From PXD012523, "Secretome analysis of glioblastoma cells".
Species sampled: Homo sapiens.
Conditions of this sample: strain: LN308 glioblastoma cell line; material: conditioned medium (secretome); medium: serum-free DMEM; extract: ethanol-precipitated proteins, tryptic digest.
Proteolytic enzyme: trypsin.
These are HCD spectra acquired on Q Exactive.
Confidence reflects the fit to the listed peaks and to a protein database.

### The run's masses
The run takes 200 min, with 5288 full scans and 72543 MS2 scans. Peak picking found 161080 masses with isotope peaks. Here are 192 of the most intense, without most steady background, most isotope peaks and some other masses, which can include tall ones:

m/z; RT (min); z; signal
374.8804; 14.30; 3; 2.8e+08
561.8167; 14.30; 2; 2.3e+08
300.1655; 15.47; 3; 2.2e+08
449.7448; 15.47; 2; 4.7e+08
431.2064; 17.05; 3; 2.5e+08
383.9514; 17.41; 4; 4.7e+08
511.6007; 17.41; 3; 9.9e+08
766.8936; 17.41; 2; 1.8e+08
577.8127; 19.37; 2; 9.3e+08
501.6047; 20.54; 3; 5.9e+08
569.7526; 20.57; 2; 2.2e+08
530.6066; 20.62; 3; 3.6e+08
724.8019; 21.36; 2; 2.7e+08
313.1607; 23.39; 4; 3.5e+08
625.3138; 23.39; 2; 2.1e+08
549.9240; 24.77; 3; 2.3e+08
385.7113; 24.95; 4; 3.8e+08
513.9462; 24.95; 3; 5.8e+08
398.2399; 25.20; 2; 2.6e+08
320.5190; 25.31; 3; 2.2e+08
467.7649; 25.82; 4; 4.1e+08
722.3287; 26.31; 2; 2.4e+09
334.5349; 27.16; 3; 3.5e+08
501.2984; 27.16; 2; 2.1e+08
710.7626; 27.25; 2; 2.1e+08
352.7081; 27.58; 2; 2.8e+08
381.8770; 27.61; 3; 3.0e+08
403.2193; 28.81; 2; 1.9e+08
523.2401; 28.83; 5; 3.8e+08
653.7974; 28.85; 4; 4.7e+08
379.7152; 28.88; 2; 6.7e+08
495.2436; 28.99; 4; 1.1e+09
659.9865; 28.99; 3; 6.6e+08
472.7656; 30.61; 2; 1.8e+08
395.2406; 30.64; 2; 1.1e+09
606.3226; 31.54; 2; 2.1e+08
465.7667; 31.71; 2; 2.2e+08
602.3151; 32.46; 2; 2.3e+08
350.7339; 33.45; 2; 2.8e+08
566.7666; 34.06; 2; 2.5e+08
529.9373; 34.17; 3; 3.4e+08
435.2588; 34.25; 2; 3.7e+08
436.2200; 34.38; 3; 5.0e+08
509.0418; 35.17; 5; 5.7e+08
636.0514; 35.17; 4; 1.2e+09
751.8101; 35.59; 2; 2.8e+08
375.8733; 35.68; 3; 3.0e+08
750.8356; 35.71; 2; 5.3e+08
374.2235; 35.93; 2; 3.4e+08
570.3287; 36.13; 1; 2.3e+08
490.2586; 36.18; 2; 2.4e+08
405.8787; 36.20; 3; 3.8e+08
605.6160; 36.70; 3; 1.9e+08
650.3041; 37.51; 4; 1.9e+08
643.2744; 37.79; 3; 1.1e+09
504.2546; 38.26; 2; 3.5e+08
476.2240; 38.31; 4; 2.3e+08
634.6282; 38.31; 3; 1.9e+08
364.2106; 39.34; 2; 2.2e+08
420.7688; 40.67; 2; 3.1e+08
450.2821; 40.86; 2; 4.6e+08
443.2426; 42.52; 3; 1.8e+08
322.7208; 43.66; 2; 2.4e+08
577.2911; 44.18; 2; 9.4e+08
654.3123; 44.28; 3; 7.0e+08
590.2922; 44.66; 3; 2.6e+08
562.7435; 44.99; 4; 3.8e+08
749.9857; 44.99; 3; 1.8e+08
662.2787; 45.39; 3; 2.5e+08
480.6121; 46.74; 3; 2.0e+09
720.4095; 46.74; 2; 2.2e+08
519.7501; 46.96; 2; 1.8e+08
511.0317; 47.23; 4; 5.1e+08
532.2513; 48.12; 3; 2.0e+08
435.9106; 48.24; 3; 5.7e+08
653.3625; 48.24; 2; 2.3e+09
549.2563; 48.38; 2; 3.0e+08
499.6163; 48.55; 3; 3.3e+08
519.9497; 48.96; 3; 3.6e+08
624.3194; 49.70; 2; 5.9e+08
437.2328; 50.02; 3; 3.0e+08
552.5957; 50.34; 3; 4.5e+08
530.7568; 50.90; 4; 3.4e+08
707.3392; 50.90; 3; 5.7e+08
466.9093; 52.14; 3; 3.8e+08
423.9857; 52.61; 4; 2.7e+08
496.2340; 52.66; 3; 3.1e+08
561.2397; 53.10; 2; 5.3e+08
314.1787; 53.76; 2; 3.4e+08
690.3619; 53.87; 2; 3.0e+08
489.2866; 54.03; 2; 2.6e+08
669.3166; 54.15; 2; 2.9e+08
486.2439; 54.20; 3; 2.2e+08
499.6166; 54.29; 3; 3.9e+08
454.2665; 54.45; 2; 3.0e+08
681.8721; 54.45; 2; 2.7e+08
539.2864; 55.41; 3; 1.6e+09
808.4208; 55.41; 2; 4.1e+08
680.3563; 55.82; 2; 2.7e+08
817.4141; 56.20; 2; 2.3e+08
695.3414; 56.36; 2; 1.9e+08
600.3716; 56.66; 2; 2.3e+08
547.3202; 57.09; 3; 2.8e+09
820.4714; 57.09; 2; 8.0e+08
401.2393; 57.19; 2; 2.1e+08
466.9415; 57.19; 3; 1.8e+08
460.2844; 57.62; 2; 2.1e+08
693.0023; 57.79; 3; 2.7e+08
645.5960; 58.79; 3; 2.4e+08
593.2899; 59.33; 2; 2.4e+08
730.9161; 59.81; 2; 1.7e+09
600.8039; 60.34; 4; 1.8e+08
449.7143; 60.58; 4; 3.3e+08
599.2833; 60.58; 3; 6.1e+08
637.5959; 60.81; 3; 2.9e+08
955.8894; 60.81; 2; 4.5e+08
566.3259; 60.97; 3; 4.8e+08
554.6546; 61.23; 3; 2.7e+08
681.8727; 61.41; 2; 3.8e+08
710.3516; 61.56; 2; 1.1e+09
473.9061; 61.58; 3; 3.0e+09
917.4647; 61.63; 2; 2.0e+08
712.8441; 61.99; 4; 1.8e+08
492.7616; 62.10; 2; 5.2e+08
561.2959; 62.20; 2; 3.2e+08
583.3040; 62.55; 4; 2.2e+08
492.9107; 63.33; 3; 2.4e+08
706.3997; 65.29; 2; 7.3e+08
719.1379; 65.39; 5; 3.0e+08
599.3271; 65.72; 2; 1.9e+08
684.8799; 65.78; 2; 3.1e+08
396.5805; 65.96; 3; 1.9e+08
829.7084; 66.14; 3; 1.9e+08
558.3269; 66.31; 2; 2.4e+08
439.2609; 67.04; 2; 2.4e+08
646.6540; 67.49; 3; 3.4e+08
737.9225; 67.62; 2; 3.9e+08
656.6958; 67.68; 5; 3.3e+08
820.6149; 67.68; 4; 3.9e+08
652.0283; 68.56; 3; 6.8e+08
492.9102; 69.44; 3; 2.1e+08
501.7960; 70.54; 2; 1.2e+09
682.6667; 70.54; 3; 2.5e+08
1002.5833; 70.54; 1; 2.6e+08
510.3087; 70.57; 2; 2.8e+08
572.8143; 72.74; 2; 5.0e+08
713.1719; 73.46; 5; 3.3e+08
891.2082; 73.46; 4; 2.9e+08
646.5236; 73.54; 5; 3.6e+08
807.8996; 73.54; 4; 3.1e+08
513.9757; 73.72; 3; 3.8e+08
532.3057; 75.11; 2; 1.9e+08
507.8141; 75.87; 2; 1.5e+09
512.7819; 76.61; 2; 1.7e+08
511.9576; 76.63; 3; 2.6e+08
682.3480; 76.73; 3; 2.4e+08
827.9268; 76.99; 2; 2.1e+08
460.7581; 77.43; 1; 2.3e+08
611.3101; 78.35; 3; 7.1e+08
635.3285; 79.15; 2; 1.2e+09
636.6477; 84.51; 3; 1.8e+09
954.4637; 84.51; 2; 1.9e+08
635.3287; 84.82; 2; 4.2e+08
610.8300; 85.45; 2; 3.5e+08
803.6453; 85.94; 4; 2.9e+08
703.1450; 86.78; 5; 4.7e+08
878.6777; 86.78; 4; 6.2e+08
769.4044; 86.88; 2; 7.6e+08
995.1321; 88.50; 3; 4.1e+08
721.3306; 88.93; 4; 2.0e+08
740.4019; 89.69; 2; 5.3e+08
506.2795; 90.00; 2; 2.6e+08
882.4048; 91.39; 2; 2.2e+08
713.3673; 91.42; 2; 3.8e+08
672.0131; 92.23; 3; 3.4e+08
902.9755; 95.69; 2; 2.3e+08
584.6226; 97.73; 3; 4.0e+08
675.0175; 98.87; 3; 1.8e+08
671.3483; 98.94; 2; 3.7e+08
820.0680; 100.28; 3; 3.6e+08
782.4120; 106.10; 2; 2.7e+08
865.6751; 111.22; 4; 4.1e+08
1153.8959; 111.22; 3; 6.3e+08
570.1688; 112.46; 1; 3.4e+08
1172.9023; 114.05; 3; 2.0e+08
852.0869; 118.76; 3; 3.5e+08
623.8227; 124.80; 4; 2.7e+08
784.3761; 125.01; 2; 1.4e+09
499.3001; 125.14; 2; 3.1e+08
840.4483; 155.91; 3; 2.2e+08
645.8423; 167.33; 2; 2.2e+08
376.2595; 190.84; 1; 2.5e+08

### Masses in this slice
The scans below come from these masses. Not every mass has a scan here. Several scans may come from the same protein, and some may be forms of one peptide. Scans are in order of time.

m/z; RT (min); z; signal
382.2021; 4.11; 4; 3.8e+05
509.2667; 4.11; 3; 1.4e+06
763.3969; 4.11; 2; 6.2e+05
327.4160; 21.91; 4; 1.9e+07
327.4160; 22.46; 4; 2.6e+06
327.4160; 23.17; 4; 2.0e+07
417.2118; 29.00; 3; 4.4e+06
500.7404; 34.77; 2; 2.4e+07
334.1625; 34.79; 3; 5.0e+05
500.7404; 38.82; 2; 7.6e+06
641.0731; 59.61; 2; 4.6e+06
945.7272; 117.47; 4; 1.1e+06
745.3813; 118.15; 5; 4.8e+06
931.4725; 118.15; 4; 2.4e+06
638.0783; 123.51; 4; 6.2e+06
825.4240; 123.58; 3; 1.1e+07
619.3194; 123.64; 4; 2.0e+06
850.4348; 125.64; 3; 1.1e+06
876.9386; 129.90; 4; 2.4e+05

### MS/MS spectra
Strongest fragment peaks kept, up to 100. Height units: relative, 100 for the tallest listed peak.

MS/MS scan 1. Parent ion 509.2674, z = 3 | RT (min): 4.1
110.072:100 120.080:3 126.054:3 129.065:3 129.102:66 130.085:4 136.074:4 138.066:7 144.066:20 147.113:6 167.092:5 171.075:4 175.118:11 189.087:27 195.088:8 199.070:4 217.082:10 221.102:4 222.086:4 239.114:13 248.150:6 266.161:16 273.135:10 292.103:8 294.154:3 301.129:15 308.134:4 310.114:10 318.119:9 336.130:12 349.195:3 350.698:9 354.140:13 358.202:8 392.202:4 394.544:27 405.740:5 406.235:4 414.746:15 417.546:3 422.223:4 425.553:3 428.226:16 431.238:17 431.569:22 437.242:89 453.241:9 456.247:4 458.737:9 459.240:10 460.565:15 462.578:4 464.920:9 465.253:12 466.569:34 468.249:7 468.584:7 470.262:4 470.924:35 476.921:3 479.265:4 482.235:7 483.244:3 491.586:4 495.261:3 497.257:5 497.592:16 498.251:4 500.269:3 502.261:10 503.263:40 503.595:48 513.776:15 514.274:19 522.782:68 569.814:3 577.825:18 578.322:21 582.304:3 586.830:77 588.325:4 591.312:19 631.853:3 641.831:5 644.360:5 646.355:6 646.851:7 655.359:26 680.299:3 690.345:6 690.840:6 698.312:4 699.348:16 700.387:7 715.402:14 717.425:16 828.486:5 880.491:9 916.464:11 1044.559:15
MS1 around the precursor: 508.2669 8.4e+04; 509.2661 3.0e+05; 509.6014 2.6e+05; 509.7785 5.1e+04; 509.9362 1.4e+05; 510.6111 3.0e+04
Top hit: DTHKSEIAH[Carbamidomethyl]RFK - likely
Source protein: Albumin (ALB, P02769, Bos taurus), a common contaminant, if the peptide is right
Fragment matches:
110.072  Imm-H
120.080  Imm-F
129.102  y_1-H2O
130.085  y_1-NH3
147.113  y_1
189.087  a_2
199.070  b_2-H2O
217.082  b_2
221.102  internal TH-H2O
239.114  internal TH
266.161  internal HK
336.130  b_3-H2O
354.140  b_3
358.202  y_5++
406.235  y_6-NH3++
414.746  y_6++
422.223  internal AH[Carbamidomethyl]R
437.242  y_10+++
470.262  y_7-H2O++
470.924  y_11+++
479.265  y_7++
482.235  b_4
503.263  prec-H2O+++
503.595  prec-NH3+++
513.776  y_8-H2O++
514.274  y_8-NH3++
522.782  y_8++
577.825  y_9-H2O++
578.322  y_9-NH3++
586.830  y_9++
644.360  y_4
646.355  y_10-H2O++
646.851  y_10-NH3++
655.359  y_10++
680.299  b_6-H2O
690.345  b_11++
698.312  b_6
715.402  y_5
828.486  y_6
1044.559  y_8

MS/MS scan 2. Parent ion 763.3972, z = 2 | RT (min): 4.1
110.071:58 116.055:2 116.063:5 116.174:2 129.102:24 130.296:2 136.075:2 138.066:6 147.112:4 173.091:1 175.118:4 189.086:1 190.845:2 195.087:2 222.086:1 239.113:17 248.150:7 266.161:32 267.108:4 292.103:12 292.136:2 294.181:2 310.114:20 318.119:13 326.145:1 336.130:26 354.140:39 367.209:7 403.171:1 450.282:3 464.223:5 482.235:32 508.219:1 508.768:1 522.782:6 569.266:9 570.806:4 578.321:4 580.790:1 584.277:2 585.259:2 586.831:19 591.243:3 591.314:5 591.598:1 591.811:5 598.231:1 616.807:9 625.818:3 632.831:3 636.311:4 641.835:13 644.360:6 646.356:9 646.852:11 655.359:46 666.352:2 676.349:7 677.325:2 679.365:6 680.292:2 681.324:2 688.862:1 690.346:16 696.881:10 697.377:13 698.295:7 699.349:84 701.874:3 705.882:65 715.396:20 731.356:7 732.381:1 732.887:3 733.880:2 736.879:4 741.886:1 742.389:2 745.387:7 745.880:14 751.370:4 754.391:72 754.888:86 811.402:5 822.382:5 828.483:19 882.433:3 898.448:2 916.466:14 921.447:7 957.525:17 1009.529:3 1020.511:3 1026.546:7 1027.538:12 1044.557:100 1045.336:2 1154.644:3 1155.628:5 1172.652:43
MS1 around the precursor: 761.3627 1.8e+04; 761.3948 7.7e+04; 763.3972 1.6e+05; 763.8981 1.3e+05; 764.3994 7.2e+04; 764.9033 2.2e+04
Top hit: DTHKSEIAH[Carbamidomethyl]RFK - probable
Source protein: Albumin (ALB, P02769, Bos taurus), a common contaminant
Fragment matches:
110.071  Imm-H
129.102  y_1-H2O
147.112  y_1
189.086  a_2
239.113  internal TH
266.161  internal HK
294.181  y_2
326.145  a_3
336.130  b_3-H2O
354.140  b_3
367.209  internal THK
450.282  y_3
464.223  b_4-H2O
482.235  b_4
522.782  y_8++
569.266  b_5
578.321  y_9-NH3++
586.831  y_9++
616.807  b_10++
644.360  y_4
646.356  y_10-H2O++
646.852  y_10-NH3++
655.359  y_10++
690.346  b_11++
696.881  y_11-H2O++
697.377  y_11-H2O++ isotope
705.882  y_11++
715.396  y_5
754.391  prec-H2O++
754.888  prec-NH3++
828.483  y_6
882.433  b_8
957.525  y_7
1026.546  y_8-H2O
1027.538  y_8-NH3
1044.557  y_8
1154.644  y_9-H2O
1155.628  y_9-NH3
1172.652  y_9

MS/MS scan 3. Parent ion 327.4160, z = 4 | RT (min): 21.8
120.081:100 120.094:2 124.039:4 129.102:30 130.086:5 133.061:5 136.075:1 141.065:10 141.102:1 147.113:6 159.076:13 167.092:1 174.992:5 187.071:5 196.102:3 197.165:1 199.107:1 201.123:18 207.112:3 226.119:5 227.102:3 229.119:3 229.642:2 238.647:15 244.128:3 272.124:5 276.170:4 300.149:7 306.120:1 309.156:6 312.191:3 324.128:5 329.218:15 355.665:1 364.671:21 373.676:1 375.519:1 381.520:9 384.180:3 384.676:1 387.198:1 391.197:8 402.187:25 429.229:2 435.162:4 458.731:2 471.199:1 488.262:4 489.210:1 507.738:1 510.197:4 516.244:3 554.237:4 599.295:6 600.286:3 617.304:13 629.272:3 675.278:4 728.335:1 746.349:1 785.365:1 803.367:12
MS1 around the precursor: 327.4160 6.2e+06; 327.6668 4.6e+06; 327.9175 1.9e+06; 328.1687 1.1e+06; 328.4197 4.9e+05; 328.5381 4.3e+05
Top hit: FKDLGEEH[Carbamidomethyl]FK - likely
Source protein: Albumin (ALB, P02769, Bos taurus), a common contaminant, if the peptide is right
Fragment matches:
120.081  Imm-F
129.102  y_1-H2O
130.086  y_1-NH3
147.113  y_1
159.076  internal GE-CO
187.071  internal GE
196.102  b_3++
201.123  internal DL-CO
229.119  internal DL
244.128  b_4-NH3++
276.170  b_2
300.149  y_4-H2O++
306.120  internal EH[Carbamidomethyl]-H2O
309.156  y_4++
324.128  internal EH[Carbamidomethyl]
364.671  y_5-H2O++
373.676  y_5++
387.198  y_9+++
391.197  b_3
402.187  y_6++
458.731  y_7++
471.199  internal EH[Carbamidomethyl]F
488.262  y_3
510.197  internal GEEH[Carbamidomethyl]
516.244  y_8++
599.295  y_4-H2O
617.304  y_4
728.335  y_5-H2O
746.349  y_5
785.365  y_6-H2O
803.367  y_6

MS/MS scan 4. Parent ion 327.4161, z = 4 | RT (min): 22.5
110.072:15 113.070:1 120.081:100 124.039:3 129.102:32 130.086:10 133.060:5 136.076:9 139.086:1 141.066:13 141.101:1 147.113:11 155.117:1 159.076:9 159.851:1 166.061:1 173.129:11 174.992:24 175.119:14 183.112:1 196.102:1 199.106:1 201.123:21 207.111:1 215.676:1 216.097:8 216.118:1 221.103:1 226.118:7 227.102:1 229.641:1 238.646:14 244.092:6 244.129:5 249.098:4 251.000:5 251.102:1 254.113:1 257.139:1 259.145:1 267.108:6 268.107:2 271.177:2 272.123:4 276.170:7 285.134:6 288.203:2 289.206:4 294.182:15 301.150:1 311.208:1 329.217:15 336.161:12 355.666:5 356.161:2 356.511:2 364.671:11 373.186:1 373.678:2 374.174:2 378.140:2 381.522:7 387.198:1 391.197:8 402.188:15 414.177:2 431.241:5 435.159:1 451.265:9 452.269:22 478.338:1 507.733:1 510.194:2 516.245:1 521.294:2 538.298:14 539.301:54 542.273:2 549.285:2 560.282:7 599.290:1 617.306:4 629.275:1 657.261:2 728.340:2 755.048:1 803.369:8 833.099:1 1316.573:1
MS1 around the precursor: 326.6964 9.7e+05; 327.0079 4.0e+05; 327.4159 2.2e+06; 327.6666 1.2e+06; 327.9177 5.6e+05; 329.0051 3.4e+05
Top hit: FKDLGE[Carbamidomethyl]EHFK - possible; or FKDLGEE[Carbamidomethyl]HFK - unlikely
Same sequence; the site is what is uncertain.
Source protein: Albumin (ALB, P02769, Bos taurus), a common contaminant, if the peptide is right
Fragment matches, assuming the first:
110.072  Imm-H
120.081  Imm-F
129.102  y_1-H2O
130.086  y_1-NH3
147.113  y_1
196.102  b_3++
244.129  b_4-NH3++
259.145  b_2-NH3
276.170  b_2
294.182  y_2
364.671  y_5-H2O++
373.186  b_3-H2O
373.678  y_5++
374.174  b_3-NH3
387.198  y_9+++
391.197  b_3
402.188  y_6++
414.177  internal EHF
431.241  y_3
507.733  y_8-NH3++
510.194  internal GE[Carbamidomethyl]EH
516.245  y_8++
542.273  y_4-H2O
560.282  y_4
728.340  y_5-H2O
803.369  y_6

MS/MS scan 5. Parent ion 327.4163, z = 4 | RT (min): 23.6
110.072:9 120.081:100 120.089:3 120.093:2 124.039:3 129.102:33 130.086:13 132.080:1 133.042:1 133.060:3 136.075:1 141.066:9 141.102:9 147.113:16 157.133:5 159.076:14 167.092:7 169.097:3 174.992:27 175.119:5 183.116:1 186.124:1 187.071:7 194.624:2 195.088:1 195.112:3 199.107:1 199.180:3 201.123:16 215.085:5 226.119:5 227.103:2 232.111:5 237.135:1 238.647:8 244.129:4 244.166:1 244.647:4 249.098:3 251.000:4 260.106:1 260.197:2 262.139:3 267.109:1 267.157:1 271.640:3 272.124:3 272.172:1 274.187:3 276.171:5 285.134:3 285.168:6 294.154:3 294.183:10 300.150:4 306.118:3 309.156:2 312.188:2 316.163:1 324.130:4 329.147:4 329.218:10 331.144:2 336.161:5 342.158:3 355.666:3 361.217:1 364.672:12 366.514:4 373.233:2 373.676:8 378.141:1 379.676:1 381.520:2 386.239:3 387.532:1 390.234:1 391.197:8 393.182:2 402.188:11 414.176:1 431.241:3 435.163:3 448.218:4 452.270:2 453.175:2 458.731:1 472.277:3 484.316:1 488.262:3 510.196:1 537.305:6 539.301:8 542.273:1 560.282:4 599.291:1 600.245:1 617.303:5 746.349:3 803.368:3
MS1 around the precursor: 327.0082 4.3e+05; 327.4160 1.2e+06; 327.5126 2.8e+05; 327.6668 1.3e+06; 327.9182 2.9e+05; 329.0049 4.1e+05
Top hit: FKDLGEEH[Carbamidomethyl]FK - likely; or FKDLGEE[Carbamidomethyl]HFK - unlikely
Same sequence; the site is what is uncertain.
Source protein: Albumin (ALB, P02769, Bos taurus), a common contaminant, if the peptide is right
Fragment matches, assuming the first:
110.072  Imm-H
120.081  Imm-F
129.102  y_1-H2O
130.086  y_1-NH3
147.113  y_1
159.076  internal GE-CO
187.071  internal GE
244.129  b_4-NH3++
276.171  b_2
294.183  y_2
300.150  y_4-H2O++
306.118  internal EH[Carbamidomethyl]-H2O
309.156  y_4++
324.130  internal EH[Carbamidomethyl]
342.158  internal H[Carbamidomethyl]F
364.672  y_5-H2O++
373.676  y_5++
391.197  b_3
393.182  y_6-H2O++
402.188  y_6++
435.163  internal EEH[Carbamidomethyl]-H2O
453.175  internal EEH[Carbamidomethyl]
458.731  y_7++
488.262  y_3
510.196  internal GEEH[Carbamidomethyl]
599.291  y_4-H2O
600.245  internal EEH[Carbamidomethyl]F
617.303  y_4
746.349  y_5
803.368  y_6

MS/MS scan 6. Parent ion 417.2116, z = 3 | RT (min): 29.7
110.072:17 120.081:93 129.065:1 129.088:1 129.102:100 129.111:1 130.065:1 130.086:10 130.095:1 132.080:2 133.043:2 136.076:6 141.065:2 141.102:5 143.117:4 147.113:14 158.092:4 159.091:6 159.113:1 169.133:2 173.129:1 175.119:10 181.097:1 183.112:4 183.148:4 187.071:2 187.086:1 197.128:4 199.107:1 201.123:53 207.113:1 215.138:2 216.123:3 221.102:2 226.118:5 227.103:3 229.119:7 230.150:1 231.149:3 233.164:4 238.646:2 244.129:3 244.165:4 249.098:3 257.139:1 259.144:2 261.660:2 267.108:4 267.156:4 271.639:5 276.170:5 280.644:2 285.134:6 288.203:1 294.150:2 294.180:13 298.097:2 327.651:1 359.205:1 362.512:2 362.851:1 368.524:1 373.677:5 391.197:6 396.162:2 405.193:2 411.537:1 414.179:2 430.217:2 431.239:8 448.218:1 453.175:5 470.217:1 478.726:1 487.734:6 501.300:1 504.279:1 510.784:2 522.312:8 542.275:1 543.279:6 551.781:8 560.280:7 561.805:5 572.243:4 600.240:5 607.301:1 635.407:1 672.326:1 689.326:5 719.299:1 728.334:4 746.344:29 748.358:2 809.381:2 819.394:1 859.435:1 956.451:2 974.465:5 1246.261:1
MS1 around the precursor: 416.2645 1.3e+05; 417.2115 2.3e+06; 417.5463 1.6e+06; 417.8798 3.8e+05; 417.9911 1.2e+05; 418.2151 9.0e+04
Top hit: FKDLGEEHFK - confident
Source protein: Albumin (ALB, P02769, Bos taurus), a common contaminant
Fragment matches:
110.072  Imm-H
120.081  Imm-F
129.102  y_1-H2O
130.086  y_1-NH3
147.113  y_1
187.071  internal GE
201.123  internal DL-CO
216.123  y_3++
229.119  internal DL
244.129  b_4-NH3++
249.098  internal EH-H2O
257.139  internal HF-CO
259.144  b_2-NH3
267.108  internal EH
271.639  y_4-H2O++
276.170  b_2
280.644  y_4++
285.134  internal HF
294.180  y_2
373.677  y_6++
391.197  b_3
411.537  prec-NH3+++
414.179  internal EHF
430.217  y_7++
431.239  y_3
453.175  internal GEEH
470.217  b_8-NH3++
478.726  b_8++
487.734  y_8++
504.279  b_4
542.275  y_4-H2O
551.781  y_9++
560.280  y_4
672.326  b_6-H2O
689.326  y_5
728.334  y_6-H2O
746.344  y_6
819.394  b_7
859.435  y_7
956.451  b_8
974.465  y_8

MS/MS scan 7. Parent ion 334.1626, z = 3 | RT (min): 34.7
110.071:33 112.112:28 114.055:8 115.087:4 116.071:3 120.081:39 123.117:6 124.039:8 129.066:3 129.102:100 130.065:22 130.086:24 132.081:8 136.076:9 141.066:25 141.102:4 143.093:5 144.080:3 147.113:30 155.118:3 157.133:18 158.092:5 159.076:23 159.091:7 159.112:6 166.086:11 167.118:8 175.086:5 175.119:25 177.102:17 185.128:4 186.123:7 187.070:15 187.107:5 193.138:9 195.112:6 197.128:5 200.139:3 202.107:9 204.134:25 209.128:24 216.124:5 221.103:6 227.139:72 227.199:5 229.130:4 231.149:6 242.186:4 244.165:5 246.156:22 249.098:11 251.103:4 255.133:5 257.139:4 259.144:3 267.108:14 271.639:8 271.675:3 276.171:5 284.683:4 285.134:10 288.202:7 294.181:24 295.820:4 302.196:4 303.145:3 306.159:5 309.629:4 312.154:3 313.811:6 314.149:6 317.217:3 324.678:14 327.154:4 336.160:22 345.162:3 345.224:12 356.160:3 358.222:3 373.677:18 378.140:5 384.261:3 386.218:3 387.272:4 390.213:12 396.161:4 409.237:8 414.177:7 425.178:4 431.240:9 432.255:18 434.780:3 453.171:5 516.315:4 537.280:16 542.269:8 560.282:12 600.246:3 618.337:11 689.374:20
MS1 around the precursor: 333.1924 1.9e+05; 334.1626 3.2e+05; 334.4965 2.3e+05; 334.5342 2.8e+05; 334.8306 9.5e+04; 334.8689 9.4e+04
Relative to scan 6, the neutral mass is about 249.15 Da lighter. Recurring here: that scan's y_1, y_2, y_3, y_3++, y_4 and y_6++. Shifted by that mass: scan 6's b_4 to 255.133 (b_2 here).
Top hit: [Delta:H(2)C(2)]-DLGEEHFK - probable
Source protein: Albumin (ALB, P02769, Bos taurus), a common contaminant
Fragment matches:
110.071  Imm-H
114.055  a_1
120.081  Imm-F
129.102  y_1-H2O
130.086  y_1-NH3
147.113  y_1
216.124  y_3++
227.139  a_2
255.133  b_2
271.639  y_4-H2O++
276.171  y_2-H2O
294.181  y_2
312.154  b_3
336.160  y_5-H2O++
345.162  y_5++
373.677  y_6++
414.177  internal EHF
431.240  y_3
453.171  internal GEEH
542.269  y_4-H2O
560.282  y_4

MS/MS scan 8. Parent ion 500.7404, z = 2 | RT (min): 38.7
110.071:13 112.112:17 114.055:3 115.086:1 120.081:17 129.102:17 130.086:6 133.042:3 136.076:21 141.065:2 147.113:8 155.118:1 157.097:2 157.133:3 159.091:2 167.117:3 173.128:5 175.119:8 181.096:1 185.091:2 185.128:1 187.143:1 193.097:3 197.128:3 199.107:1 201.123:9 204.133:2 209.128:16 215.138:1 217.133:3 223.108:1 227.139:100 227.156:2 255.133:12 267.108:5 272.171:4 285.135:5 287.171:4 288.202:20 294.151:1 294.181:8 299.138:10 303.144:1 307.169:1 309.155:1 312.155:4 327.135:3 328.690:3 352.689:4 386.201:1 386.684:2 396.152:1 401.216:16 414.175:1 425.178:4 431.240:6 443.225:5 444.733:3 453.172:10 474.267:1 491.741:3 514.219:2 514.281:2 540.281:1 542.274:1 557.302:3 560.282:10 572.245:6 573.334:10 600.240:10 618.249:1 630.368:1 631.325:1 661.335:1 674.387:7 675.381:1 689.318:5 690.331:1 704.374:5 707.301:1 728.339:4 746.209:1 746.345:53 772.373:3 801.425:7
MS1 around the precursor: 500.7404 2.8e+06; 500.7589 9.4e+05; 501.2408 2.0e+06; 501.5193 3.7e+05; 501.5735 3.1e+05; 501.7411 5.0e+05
Top hit: [Delta:H(2)C(2)]-DLGEEHFK - possible
Source protein: Albumin (ALB, P02769, Bos taurus), a common contaminant, if the peptide is right
Fragment matches:
110.071  Imm-H
114.055  a_1
120.081  Imm-F
129.102  y_1-H2O
130.086  y_1-NH3
147.113  y_1
227.139  a_2
255.133  b_2
267.108  internal EH
285.135  internal HF
294.181  y_2
312.155  b_3
396.152  internal EEH
414.175  internal EHF
431.240  y_3
453.172  internal GEEH
542.274  y_4-H2O
560.282  y_4
689.318  y_5
707.301  b_6
728.339  y_6-H2O
746.345  y_6

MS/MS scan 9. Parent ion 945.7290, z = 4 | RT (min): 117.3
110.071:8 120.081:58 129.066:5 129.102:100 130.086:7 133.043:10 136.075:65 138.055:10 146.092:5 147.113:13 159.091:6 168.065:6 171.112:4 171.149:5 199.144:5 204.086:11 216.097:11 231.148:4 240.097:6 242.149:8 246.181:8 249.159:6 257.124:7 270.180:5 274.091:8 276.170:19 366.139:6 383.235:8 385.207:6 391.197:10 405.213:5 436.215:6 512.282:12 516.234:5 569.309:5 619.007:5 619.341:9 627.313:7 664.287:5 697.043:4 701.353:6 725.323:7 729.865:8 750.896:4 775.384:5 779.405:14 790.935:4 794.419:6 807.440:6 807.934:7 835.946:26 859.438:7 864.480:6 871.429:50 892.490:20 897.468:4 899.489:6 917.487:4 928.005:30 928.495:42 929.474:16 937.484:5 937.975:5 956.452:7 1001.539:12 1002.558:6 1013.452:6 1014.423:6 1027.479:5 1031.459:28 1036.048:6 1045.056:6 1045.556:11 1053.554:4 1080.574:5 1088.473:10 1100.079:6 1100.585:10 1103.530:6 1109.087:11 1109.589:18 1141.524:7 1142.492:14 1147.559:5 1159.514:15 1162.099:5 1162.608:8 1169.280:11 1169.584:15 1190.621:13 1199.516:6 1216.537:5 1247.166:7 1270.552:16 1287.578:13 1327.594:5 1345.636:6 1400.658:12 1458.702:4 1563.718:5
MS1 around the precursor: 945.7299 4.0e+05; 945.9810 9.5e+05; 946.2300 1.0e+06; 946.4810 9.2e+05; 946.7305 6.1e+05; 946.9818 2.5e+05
Top hit: FKDLGEEHFK[Carbamidomethyl]GLVLIAFSQYLQQC[Carbamidomethyl]PFDEHVK - possible; or FKDLGEEH[Carbamidomethyl]FKGLVLIAFSQYLQQC[Carbamidomethyl]PFDEHVK - unlikely
Same sequence; the site is what is uncertain.
Source protein: Albumin (ALB, P02769, Bos taurus), a common contaminant, if the peptide is right
Fragment matches, assuming the first:
110.071  Imm-H
120.081  Imm-F
129.102  y_1-H2O
130.086  y_1-NH3
133.043  Imm-C(cam)
136.075  Imm-Y
147.113  y_1
171.112  internal LG
216.097  internal SQ
242.149  internal LQ
246.181  y_2
257.124  internal QQ
270.180  internal GLV
276.170  b_2
383.235  y_3
391.197  b_3
405.213  internal QYL
436.215  y_7++
512.282  y_4
516.234  y_8++
619.007  b_16+++
619.341  b_16+++ isotope
627.313  y_5
697.043  b_18+++
725.323  internal PFDEHV
729.865  b_12++
779.405  b_13++
835.946  b_14++
871.429  y_7
892.490  b_15++
928.005  b_16++
956.452  b_8
1001.539  b_17++
1013.452  y_8-H2O
1014.423  y_8-NH3
1031.459  y_8
1036.048  b_18-H2O++
1045.056  b_18++
1045.556  b_18++ isotope
1100.079  b_19-H2O++
1100.585  b_19-NH3++
1109.087  b_19++
1109.589  b_19++ isotope
1142.492  y_9-NH3
1159.514  y_9
1190.621  b_20++
1247.166  b_21++
1270.552  y_10-NH3
1287.578  y_10
1345.636  b_11
1400.658  y_11
1563.718  y_12

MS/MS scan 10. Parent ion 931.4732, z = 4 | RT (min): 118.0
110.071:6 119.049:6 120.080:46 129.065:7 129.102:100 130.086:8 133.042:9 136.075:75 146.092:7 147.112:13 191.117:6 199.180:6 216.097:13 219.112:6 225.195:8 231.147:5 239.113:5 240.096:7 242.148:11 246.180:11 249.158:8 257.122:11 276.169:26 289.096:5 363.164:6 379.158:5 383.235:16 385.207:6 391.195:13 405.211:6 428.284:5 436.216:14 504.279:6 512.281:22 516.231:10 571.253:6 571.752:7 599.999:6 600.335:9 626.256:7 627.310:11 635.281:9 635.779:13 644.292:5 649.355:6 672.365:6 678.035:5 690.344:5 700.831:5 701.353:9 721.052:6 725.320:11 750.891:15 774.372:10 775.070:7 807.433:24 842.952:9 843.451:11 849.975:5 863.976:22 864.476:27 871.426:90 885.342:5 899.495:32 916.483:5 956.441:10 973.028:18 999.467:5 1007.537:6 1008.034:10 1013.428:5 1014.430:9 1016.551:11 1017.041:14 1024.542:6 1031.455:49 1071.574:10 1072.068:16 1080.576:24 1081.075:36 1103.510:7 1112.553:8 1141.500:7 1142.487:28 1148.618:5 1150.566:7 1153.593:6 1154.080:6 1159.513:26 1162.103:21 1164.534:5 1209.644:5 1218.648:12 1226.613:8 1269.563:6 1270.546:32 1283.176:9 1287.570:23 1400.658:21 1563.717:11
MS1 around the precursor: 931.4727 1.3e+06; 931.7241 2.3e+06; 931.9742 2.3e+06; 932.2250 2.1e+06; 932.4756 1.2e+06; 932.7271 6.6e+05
Against scan 6, this peptide measures about 2473.25 Da heavier. Recurring here: that scan's b_2, b_3, b_4, b_8 and y_1.
Top hit: FKDLGEEHFKGLVLIAFSQYLQQC[Carbamidomethyl]PFDEHVK - confident
Source protein: Albumin (ALB, P02769, Bos taurus), a common contaminant
Fragment matches:
110.071  Imm-H
120.080  Imm-F
129.102  y_1-H2O
130.086  y_1-NH3
133.042  Imm-C(cam)
136.075  Imm-Y
147.112  y_1
191.117  internal AF-CO
216.097  internal SQ
219.112  internal AF
242.148  internal LQ
246.180  y_2
257.122  internal QQ
276.169  b_2
289.096  internal QC[Carbamidomethyl]
363.164  internal FSQ
379.158  internal SQY
383.235  y_3
391.195  b_3
405.211  internal QYL
436.216  y_7++
504.279  b_4
512.281  y_4
516.231  y_8++
571.253  y_9-H2O++
571.752  y_9-NH3++
599.999  b_16+++
600.335  b_16+++ isotope
626.256  internal PFDEH
627.310  y_5
635.281  y_10-H2O++
635.779  y_10-NH3++
644.292  y_10++
678.035  b_18+++
690.344  b_6
700.831  y_11++
701.353  b_12++
725.320  internal PFDEHV
750.891  b_13++
774.372  y_6
775.070  b_20+++
807.433  b_14++
863.976  b_15++
864.476  b_15++ isotope
871.426  y_7
899.495  b_16++
956.441  b_8
973.028  b_17++
1007.537  b_18-H2O++
1008.034  b_18-NH3++
1014.430  y_8-NH3
1016.551  b_18++
1031.455  y_8
1071.574  b_19-H2O++
1072.068  b_19-NH3++
1080.576  b_19++
1081.075  b_19++ isotope
1103.510  b_9
1141.500  y_9-H2O
1142.487  y_9-NH3
1153.593  b_20-NH3++
1159.513  y_9
1162.103  b_20++
1209.644  b_21-H2O++
1218.648  b_21++
1269.563  y_10-H2O
1270.546  y_10-NH3
1287.570  y_10
1400.658  y_11
1563.717  y_12

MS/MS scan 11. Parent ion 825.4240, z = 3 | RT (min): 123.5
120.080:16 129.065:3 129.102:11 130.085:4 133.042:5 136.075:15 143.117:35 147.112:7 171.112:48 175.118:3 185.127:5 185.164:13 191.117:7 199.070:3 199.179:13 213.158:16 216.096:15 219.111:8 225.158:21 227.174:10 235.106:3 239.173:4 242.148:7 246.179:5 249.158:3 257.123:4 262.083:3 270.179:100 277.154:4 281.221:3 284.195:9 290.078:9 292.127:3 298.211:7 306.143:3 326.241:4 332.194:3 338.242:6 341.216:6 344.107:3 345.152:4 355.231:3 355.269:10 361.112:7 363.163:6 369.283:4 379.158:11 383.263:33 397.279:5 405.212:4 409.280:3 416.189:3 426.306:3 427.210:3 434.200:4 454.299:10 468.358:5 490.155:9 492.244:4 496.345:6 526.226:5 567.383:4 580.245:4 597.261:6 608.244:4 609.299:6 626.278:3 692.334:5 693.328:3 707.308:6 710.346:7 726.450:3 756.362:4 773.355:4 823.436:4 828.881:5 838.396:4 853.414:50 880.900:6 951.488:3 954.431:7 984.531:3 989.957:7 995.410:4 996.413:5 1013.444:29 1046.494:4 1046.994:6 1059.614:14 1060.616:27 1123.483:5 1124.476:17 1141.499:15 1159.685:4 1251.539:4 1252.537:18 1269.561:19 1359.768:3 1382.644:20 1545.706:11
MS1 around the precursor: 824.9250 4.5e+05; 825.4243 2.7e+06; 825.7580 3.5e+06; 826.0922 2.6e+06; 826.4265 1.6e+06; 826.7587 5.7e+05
Top hit: GLVLIAFSQYLQQC[Carbamidomethyl]PFD[Dehydrated]EHVK - likely; or GLVLIAFSQYLQQC[Carbamidomethyl]PFDE[Dehydrated]HVK - unlikely
Same sequence; the site is what is uncertain.
Source protein: Albumin (ALB, P02769, Bos taurus), a common contaminant
Fragment matches, assuming the first:
120.080  Imm-F
129.102  y_1-H2O
130.085  y_1-NH3
133.042  Imm-C(cam)
136.075  Imm-Y
143.117  a_2
147.112  y_1
171.112  b_2
185.127  internal IA
185.164  internal LV-CO
191.117  internal AF-CO
199.179  internal LI-CO
213.158  internal LV
216.096  internal SQ
219.111  internal AF
227.174  internal LI
235.106  internal FS
242.148  internal LQ
246.179  y_2
249.158  internal YL-CO
257.123  internal QQ
270.179  b_3
277.154  internal YL
292.127  internal QY
298.211  internal LIA
306.143  internal AFS
326.241  internal LVL
332.194  internal IAF
345.152  internal FSQ-H2O
355.269  a_4
363.163  internal FSQ
379.158  internal SQY
383.263  b_4
397.279  internal VLIA
405.212  internal QYL
427.210  y_7++
434.200  internal AFSQ
492.244  internal SQYL
496.345  b_5
526.226  internal FSQY
567.383  b_6
608.244  internal PFD[Dehydrated]EH
609.299  y_5
626.278  y_10-H2O++
707.308  internal PFD[Dehydrated]EHV
756.362  y_6
773.355  y_12++
853.414  y_7
880.900  y_14++
954.431  y_15++
989.957  y_16++
996.413  y_8-NH3
1013.444  y_8
1046.494  y_17++
1046.994  y_17++ isotope
1123.483  y_9-H2O
1124.476  y_9-NH3
1141.499  y_9
1251.539  y_10-H2O
1252.537  y_10-NH3
1269.561  y_10
1382.644  y_11
1545.706  y_12

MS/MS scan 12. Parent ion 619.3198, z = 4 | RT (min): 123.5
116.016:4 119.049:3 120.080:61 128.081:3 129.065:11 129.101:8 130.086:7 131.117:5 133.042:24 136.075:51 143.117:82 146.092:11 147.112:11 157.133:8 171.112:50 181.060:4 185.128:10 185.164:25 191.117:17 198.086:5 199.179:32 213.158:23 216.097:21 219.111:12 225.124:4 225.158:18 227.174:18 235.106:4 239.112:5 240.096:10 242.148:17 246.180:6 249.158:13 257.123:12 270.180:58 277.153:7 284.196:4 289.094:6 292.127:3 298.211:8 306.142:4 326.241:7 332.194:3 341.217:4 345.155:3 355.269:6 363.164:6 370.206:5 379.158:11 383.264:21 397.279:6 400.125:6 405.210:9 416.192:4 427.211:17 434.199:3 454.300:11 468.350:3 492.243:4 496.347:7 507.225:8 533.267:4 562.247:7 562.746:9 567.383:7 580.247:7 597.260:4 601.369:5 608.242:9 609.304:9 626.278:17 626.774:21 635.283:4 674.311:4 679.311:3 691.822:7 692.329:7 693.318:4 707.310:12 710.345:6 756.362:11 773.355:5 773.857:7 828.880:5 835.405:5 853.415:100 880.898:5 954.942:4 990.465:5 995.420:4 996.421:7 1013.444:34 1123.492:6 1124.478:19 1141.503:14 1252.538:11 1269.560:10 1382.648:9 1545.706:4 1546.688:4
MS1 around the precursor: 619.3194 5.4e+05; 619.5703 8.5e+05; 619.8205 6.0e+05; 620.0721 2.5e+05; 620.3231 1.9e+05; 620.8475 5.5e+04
Top hit: GLVLIAFSQYLQQC[Carbamidomethyl]PFD[Dehydrated]EHVK - likely; or GLVLIAFSQYLQQC[Carbamidomethyl]PFDE[Dehydrated]HVK - unlikely
Same sequence; the site is what is uncertain.
Source protein: Albumin (ALB, P02769, Bos taurus), a common contaminant
Fragment matches, assuming the first:
120.080  Imm-F
129.101  y_1-H2O
130.086  y_1-NH3
133.042  Imm-C(cam)
136.075  Imm-Y
143.117  a_2
147.112  y_1
157.133  internal IA-CO
171.112  b_2
185.128  internal IA
185.164  internal LV-CO
191.117  internal AF-CO
198.086  internal SQ-H2O
199.179  internal LI-CO
213.158  internal LV
216.097  internal SQ
219.111  internal AF
227.174  internal LI
235.106  internal FS
242.148  internal LQ
246.180  y_2
249.158  internal YL-CO
257.123  internal QQ
270.180  b_3
277.153  internal YL
289.094  internal QC[Carbamidomethyl]
292.127  internal QY
298.211  internal LIA
306.142  internal AFS
326.241  internal LVL
332.194  internal IAF
345.155  internal FSQ-H2O
355.269  a_4
363.164  internal FSQ
370.206  internal LQQ
379.158  internal SQY
383.264  b_4
397.279  internal VLIA
405.210  internal QYL
427.211  y_7++
434.199  internal AFSQ
468.350  a_5
492.243  internal SQYL
496.347  b_5
507.225  y_8++
533.267  internal QYLQ
562.247  y_9-H2O++
562.746  y_9-NH3++
567.383  b_6
608.242  internal PFD[Dehydrated]EH
626.278  y_10-H2O++
626.774  y_10-NH3++
635.283  y_10++
691.822  y_11++
692.329  y_11++ isotope
707.310  internal PFD[Dehydrated]EHV
756.362  y_6
773.355  y_12++
773.857  y_12++ isotope
828.880  y_13-NH3++
835.405  y_7-H2O
853.415  y_7
880.898  y_14++
996.421  y_8-NH3
1013.444  y_8
1123.492  y_9-H2O
1124.478  y_9-NH3
1141.503  y_9
1252.538  y_10-NH3
1269.560  y_10
1382.648  y_11
1545.706  y_12

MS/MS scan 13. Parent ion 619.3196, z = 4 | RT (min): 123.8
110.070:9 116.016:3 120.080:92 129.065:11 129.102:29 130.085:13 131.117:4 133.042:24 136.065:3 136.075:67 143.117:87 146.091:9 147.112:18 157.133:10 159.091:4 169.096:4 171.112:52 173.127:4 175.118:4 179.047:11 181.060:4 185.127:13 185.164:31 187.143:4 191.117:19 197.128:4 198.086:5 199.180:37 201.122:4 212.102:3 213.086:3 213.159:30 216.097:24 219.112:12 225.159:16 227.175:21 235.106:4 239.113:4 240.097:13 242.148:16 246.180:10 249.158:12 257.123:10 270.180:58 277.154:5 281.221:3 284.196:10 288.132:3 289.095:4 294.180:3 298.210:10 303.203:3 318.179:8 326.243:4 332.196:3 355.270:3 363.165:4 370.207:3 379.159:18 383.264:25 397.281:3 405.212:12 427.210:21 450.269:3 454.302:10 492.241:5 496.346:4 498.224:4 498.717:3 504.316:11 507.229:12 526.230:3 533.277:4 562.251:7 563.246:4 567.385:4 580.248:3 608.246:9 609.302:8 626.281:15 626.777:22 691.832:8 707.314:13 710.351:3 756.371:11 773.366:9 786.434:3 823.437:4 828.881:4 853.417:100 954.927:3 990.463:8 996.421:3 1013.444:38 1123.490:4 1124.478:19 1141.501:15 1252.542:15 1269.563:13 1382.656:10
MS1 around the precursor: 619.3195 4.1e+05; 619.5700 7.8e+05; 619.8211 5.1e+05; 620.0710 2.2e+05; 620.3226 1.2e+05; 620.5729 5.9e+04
Top hit: GLVLIAFSQYLQQC[Carbamidomethyl]PFD[Dehydrated]EHVK - likely; or GLVLIAFSQYLQQC[Carbamidomethyl]PFDE[Dehydrated]HVK - unlikely
Same sequence; the site is what is uncertain.
Source protein: Albumin (ALB, P02769, Bos taurus), a common contaminant
Fragment matches, assuming the first:
110.070  Imm-H
120.080  Imm-F
129.102  y_1-H2O
130.085  y_1-NH3
133.042  Imm-C(cam)
136.075  Imm-Y
143.117  a_2
147.112  y_1
157.133  internal IA-CO
171.112  b_2
185.127  internal IA
185.164  internal LV-CO
191.117  internal AF-CO
198.086  internal SQ-H2O
199.180  internal LI-CO
213.159  internal LV
216.097  internal SQ
219.112  internal AF
227.175  internal LI
235.106  internal FS
242.148  internal LQ
246.180  y_2
249.158  internal YL-CO
257.123  internal QQ
270.180  b_3
277.154  internal YL
289.095  internal QC[Carbamidomethyl]
298.210  internal LIA
326.243  internal LVL
332.196  internal IAF
355.270  a_4
363.165  internal FSQ
370.207  internal LQQ
379.159  internal SQY
383.264  b_4
397.281  internal VLIA
405.212  internal QYL
427.210  y_7++
492.241  internal SQYL
496.346  b_5
498.224  y_8-H2O++
498.717  y_8-NH3++
507.229  y_8++
526.230  internal FSQY
562.251  y_9-H2O++
567.385  b_6
608.246  internal PFD[Dehydrated]EH
609.302  y_5
626.281  y_10-H2O++
626.777  y_10-NH3++
691.832  y_11++
707.314  internal PFD[Dehydrated]EHV
756.371  y_6
773.366  y_12++
828.881  y_13-NH3++
853.417  y_7
996.421  y_8-NH3
1013.444  y_8
1123.490  y_9-H2O
1124.478  y_9-NH3
1141.501  y_9
1252.542  y_10-NH3
1269.563  y_10
1382.656  y_11

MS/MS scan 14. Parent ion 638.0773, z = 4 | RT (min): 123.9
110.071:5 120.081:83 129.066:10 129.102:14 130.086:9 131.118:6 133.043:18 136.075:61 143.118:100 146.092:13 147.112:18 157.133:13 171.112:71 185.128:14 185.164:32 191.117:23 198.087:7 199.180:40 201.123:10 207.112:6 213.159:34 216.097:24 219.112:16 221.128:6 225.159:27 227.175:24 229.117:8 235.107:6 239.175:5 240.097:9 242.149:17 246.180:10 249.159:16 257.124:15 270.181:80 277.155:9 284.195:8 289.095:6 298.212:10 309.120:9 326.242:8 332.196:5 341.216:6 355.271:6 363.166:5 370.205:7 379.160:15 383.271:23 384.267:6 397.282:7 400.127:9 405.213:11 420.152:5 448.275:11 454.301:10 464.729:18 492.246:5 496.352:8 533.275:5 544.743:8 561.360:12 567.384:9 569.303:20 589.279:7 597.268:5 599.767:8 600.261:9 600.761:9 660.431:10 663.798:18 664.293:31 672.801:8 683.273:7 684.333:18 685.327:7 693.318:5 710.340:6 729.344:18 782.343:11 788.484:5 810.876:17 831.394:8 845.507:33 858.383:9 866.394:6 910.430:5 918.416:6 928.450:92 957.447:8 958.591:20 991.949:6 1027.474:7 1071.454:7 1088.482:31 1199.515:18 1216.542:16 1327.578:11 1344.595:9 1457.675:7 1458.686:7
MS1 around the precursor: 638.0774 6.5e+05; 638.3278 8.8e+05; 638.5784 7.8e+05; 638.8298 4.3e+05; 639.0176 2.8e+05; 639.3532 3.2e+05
Top hit: GLVLIAFSQYLQQC[Carbamidomethyl]PFDEH[Carbamidomethyl]VK - likely; or GLVLIAFSQYLQQC[Carbamidomethyl]PFDE[Carbamidomethyl]HVK - unlikely
Same sequence; the site is what is uncertain.
Source protein: Albumin (ALB, P02769, Bos taurus), a common contaminant, if the peptide is right
Fragment matches, assuming the first:
110.071  Imm-H
120.081  Imm-F
129.102  y_1-H2O
130.086  y_1-NH3
133.043  Imm-C(cam)
136.075  Imm-Y
143.118  a_2
147.112  y_1
157.133  internal IA-CO
171.112  b_2
185.128  internal IA
185.164  internal LV-CO
191.117  internal AF-CO
198.087  internal SQ-H2O
199.180  internal LI-CO
207.112  internal FS-CO
213.159  internal LV
216.097  internal SQ
219.112  internal AF
227.175  internal LI
235.107  internal FS
242.149  internal LQ
246.180  y_2
249.159  internal YL-CO
257.124  internal QQ
270.181  b_3
277.155  internal YL
289.095  internal QC[Carbamidomethyl]
298.212  internal LIA
326.242  internal LVL
332.196  internal IAF
363.166  internal FSQ
370.205  internal LQQ
379.160  internal SQY
397.282  internal VLIA
405.213  internal QYL
464.729  y_7++
492.246  internal SQYL
496.352  b_5
533.275  internal QYLQ
544.743  y_8++
567.384  b_6
569.303  y_4
599.767  y_9-H2O++
600.261  y_9-NH3++
600.761  y_9-NH3++ isotope
663.798  y_10-H2O++
664.293  y_10-NH3++
672.801  y_10++
683.273  internal PFDEH[Carbamidomethyl]
684.333  y_5
729.344  y_11++
782.343  internal PFDEH[Carbamidomethyl]V
810.876  y_12++
831.394  y_6
866.394  y_13-NH3++
910.430  y_7-H2O
918.416  y_14++
928.450  y_7
991.949  y_15++
1027.474  y_16++
1071.454  y_8-NH3
1088.482  y_8
1199.515  y_9-NH3
1216.542  y_9
1327.578  y_10-NH3
1344.595  y_10
1457.675  y_11
1458.686  y_11 isotope

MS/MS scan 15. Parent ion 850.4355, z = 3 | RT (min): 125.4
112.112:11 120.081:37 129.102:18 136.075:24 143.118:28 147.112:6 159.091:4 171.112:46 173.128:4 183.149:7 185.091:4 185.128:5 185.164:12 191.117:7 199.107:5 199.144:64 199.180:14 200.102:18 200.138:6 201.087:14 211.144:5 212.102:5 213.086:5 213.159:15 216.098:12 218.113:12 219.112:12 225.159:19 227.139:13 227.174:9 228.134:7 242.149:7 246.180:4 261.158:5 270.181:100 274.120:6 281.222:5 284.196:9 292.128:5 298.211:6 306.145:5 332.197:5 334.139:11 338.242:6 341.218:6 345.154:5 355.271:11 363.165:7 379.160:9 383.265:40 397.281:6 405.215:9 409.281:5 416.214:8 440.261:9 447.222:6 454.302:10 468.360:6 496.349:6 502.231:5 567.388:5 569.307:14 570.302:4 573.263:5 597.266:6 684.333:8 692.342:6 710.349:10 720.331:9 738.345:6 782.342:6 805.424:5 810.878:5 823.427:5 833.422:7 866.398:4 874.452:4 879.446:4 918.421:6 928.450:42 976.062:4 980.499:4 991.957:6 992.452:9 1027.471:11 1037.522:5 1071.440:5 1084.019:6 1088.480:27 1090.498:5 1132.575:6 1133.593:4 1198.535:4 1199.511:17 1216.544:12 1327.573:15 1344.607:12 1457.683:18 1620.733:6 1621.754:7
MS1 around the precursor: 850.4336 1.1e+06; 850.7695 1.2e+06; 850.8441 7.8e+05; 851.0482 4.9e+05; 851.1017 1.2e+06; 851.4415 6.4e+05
Top hit: GLVLIAFSQYLQQC[Carbamidomethyl]PFDEH[Carbamidomethyl]VK - likely
Source protein: Albumin (ALB, P02769, Bos taurus), a common contaminant, if the peptide is right
Fragment matches:
120.081  Imm-F
129.102  y_1-H2O
136.075  Imm-Y
143.118  a_2
147.112  y_1
171.112  b_2
185.128  internal IA
185.164  internal LV-CO
191.117  internal AF-CO
199.180  internal LI-CO
213.159  internal LV
216.098  internal SQ
219.112  internal AF
227.174  internal LI
242.149  internal LQ
246.180  y_2
270.181  b_3
292.128  internal QY
298.211  internal LIA
306.145  internal AFS
332.197  internal IAF
345.154  internal FSQ-H2O
355.271  a_4
363.165  internal FSQ
379.160  internal SQY
383.265  b_4
397.281  internal VLIA
405.215  internal QYL
440.261  y_3
496.349  b_5
567.388  b_6
569.307  y_4
684.333  y_5
720.331  y_11-H2O++
782.342  internal PFDEH[Carbamidomethyl]V
810.878  y_12++
866.398  y_13-NH3++
918.421  y_14++
928.450  y_7
991.957  y_15++
992.452  y_15++ isotope
1027.471  y_16++
1084.019  y_17++
1088.480  y_8
1198.535  y_9-H2O
1199.511  y_9-NH3
1216.544  y_9
1327.573  y_10-NH3
1344.607  y_10
1457.683  y_11
1620.733  y_12

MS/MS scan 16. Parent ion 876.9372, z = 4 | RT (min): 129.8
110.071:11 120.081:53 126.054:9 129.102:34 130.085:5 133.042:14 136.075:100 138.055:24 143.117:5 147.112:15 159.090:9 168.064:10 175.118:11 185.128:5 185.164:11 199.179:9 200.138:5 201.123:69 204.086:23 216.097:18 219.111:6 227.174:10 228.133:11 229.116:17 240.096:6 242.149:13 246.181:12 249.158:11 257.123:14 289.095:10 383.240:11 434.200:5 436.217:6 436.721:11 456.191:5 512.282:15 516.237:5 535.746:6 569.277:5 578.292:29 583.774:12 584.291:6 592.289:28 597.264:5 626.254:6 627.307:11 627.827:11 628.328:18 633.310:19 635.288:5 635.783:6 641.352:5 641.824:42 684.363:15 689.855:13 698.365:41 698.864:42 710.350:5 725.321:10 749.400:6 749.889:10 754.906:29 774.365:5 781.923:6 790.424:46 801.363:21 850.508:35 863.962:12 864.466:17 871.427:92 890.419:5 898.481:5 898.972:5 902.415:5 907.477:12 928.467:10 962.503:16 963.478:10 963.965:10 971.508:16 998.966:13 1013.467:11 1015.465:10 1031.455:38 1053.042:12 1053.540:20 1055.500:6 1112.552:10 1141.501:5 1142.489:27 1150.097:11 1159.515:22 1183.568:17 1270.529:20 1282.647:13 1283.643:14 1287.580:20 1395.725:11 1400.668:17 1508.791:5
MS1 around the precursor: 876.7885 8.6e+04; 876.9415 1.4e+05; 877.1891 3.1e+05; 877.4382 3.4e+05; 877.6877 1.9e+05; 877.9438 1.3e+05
Top hit: DLGEEH[Carbamidomethyl]FKGLVLIAFSQYLQQC[Carbamidomethyl]PFDEHVK - possible; or DLGEEHFK[Carbamidomethyl]GLVLIAFSQYLQQC[Carbamidomethyl]PFDEHVK - unlikely; or DLGE[Carbamidomethyl]EHFKGLVLIAFSQYLQQC[Carbamidomethyl]PFDEHVK - unlikely; or DLGEE[Carbamidomethyl]HFKGLVLIAFSQYLQQC[Carbamidomethyl]PFDEHVK - unlikely
Same sequence; the site is what is uncertain.
Source protein: Albumin (ALB, P02769, Bos taurus), a common contaminant, if the peptide is right
Fragment matches, assuming the first:
110.071  Imm-H
120.081  Imm-F
129.102  y_1-H2O
130.085  y_1-NH3
133.042  Imm-C(cam)
136.075  Imm-Y
147.112  y_1
185.128  internal IA
199.179  internal LI-CO
201.123  a_2
216.097  internal SQ
219.111  internal AF
227.174  internal LI
229.116  b_2
242.149  internal LQ
246.181  y_2
257.123  internal QQ
289.095  internal QC[Carbamidomethyl]
383.240  y_3
434.200  internal AFSQ
436.217  y_7++
512.282  y_4
516.237  y_8++
535.746  b_9++
583.774  b_10-NH3++
592.289  b_10++
626.254  internal PFDEH
627.307  y_5
633.310  b_11-NH3++
635.288  y_10-H2O++
635.783  y_10-NH3++
641.824  b_11++
689.855  b_12-NH3++
698.365  b_12++
698.864  b_12++ isotope
725.321  internal PFDEHV
754.906  b_13++
774.365  y_6
781.923  b_14-NH3++
790.424  b_14++
863.962  b_15++
864.466  b_15++ isotope
871.427  y_7
898.481  b_16-H2O++
898.972  b_16-NH3++
907.477  b_16++
962.503  b_17-H2O++
971.508  b_17++
998.966  y_16++
1013.467  b_8
1031.455  y_8
1053.042  b_18++
1053.540  b_18++ isotope
1055.500  y_17++
1141.501  y_9-H2O
1142.489  y_9-NH3
1159.515  y_9
1183.568  b_10
1270.529  y_10-NH3
1282.647  b_11
1283.643  b_11 isotope
1287.580  y_10
1395.725  b_12
1400.668  y_11
1508.791  b_13

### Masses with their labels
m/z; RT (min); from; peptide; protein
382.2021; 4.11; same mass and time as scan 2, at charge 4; DTHKSEIAH[Carbamidomethyl]RFK; ALB of Bos taurus, a contaminant
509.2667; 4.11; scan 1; DTHKSEIAH[Carbamidomethyl]RFK (uncertain); ALB of Bos taurus, a contaminant, if the peptide is right
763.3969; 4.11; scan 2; DTHKSEIAH[Carbamidomethyl]RFK; ALB of Bos taurus, a contaminant
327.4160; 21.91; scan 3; FKDLGEEH[Carbamidomethyl]FK (uncertain); ALB of Bos taurus, a contaminant, if the peptide is right
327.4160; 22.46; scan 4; FKDLGE[Carbamidomethyl]EHFK (uncertain); ALB of Bos taurus, a contaminant, if the peptide is right
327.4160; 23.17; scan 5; FKDLGEEH[Carbamidomethyl]FK (uncertain); ALB of Bos taurus, a contaminant, if the peptide is right
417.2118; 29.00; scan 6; FKDLGEEHFK; ALB of Bos taurus, a contaminant
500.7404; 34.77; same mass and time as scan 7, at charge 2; [Delta:H(2)C(2)]-DLGEEHFK; ALB of Bos taurus, a contaminant
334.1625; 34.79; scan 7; [Delta:H(2)C(2)]-DLGEEHFK; ALB of Bos taurus, a contaminant
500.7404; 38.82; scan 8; [Delta:H(2)C(2)]-DLGEEHFK (only a guess); ALB of Bos taurus, a contaminant, if the peptide is right
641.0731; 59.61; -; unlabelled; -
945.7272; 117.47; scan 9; FKDLGEEHFK[Carbamidomethyl]GLVLIAFSQYLQQC[Carbamidomethyl]PFDEHVK (only a guess); ALB of Bos taurus, a contaminant, if the peptide is right
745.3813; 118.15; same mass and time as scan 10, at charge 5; FKDLGEEHFKGLVLIAFSQYLQQC[Carbamidomethyl]PFDEHVK; ALB of Bos taurus, a contaminant
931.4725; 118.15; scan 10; FKDLGEEHFKGLVLIAFSQYLQQC[Carbamidomethyl]PFDEHVK; ALB of Bos taurus, a contaminant
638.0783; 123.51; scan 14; GLVLIAFSQYLQQC[Carbamidomethyl]PFDEH[Carbamidomethyl]VK (uncertain); ALB of Bos taurus, a contaminant, if the peptide is right
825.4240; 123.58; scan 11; GLVLIAFSQYLQQC[Carbamidomethyl]PFD[Dehydrated]EHVK (site uncertain); ALB of Bos taurus, a contaminant
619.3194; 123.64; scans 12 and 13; GLVLIAFSQYLQQC[Carbamidomethyl]PFD[Dehydrated]EHVK (site uncertain); ALB of Bos taurus, a contaminant
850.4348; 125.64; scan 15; GLVLIAFSQYLQQC[Carbamidomethyl]PFDEH[Carbamidomethyl]VK (uncertain); ALB of Bos taurus, a contaminant, if the peptide is right
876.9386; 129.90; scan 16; DLGEEH[Carbamidomethyl]FKGLVLIAFSQYLQQC[Carbamidomethyl]PFDEHVK (only a guess); ALB of Bos taurus, a contaminant, if the peptide is right

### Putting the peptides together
- Scans 2, 6, 7, 10, 11, 12 and 13: 5 peptides of Albumin (ALB, P02769, Bos taurus), a common contaminant. These scans cover residues 25-65 of its 607 residues. Scans 1, 3, 4, 5, 8, 9, 14, 15 and 16 may belong here too.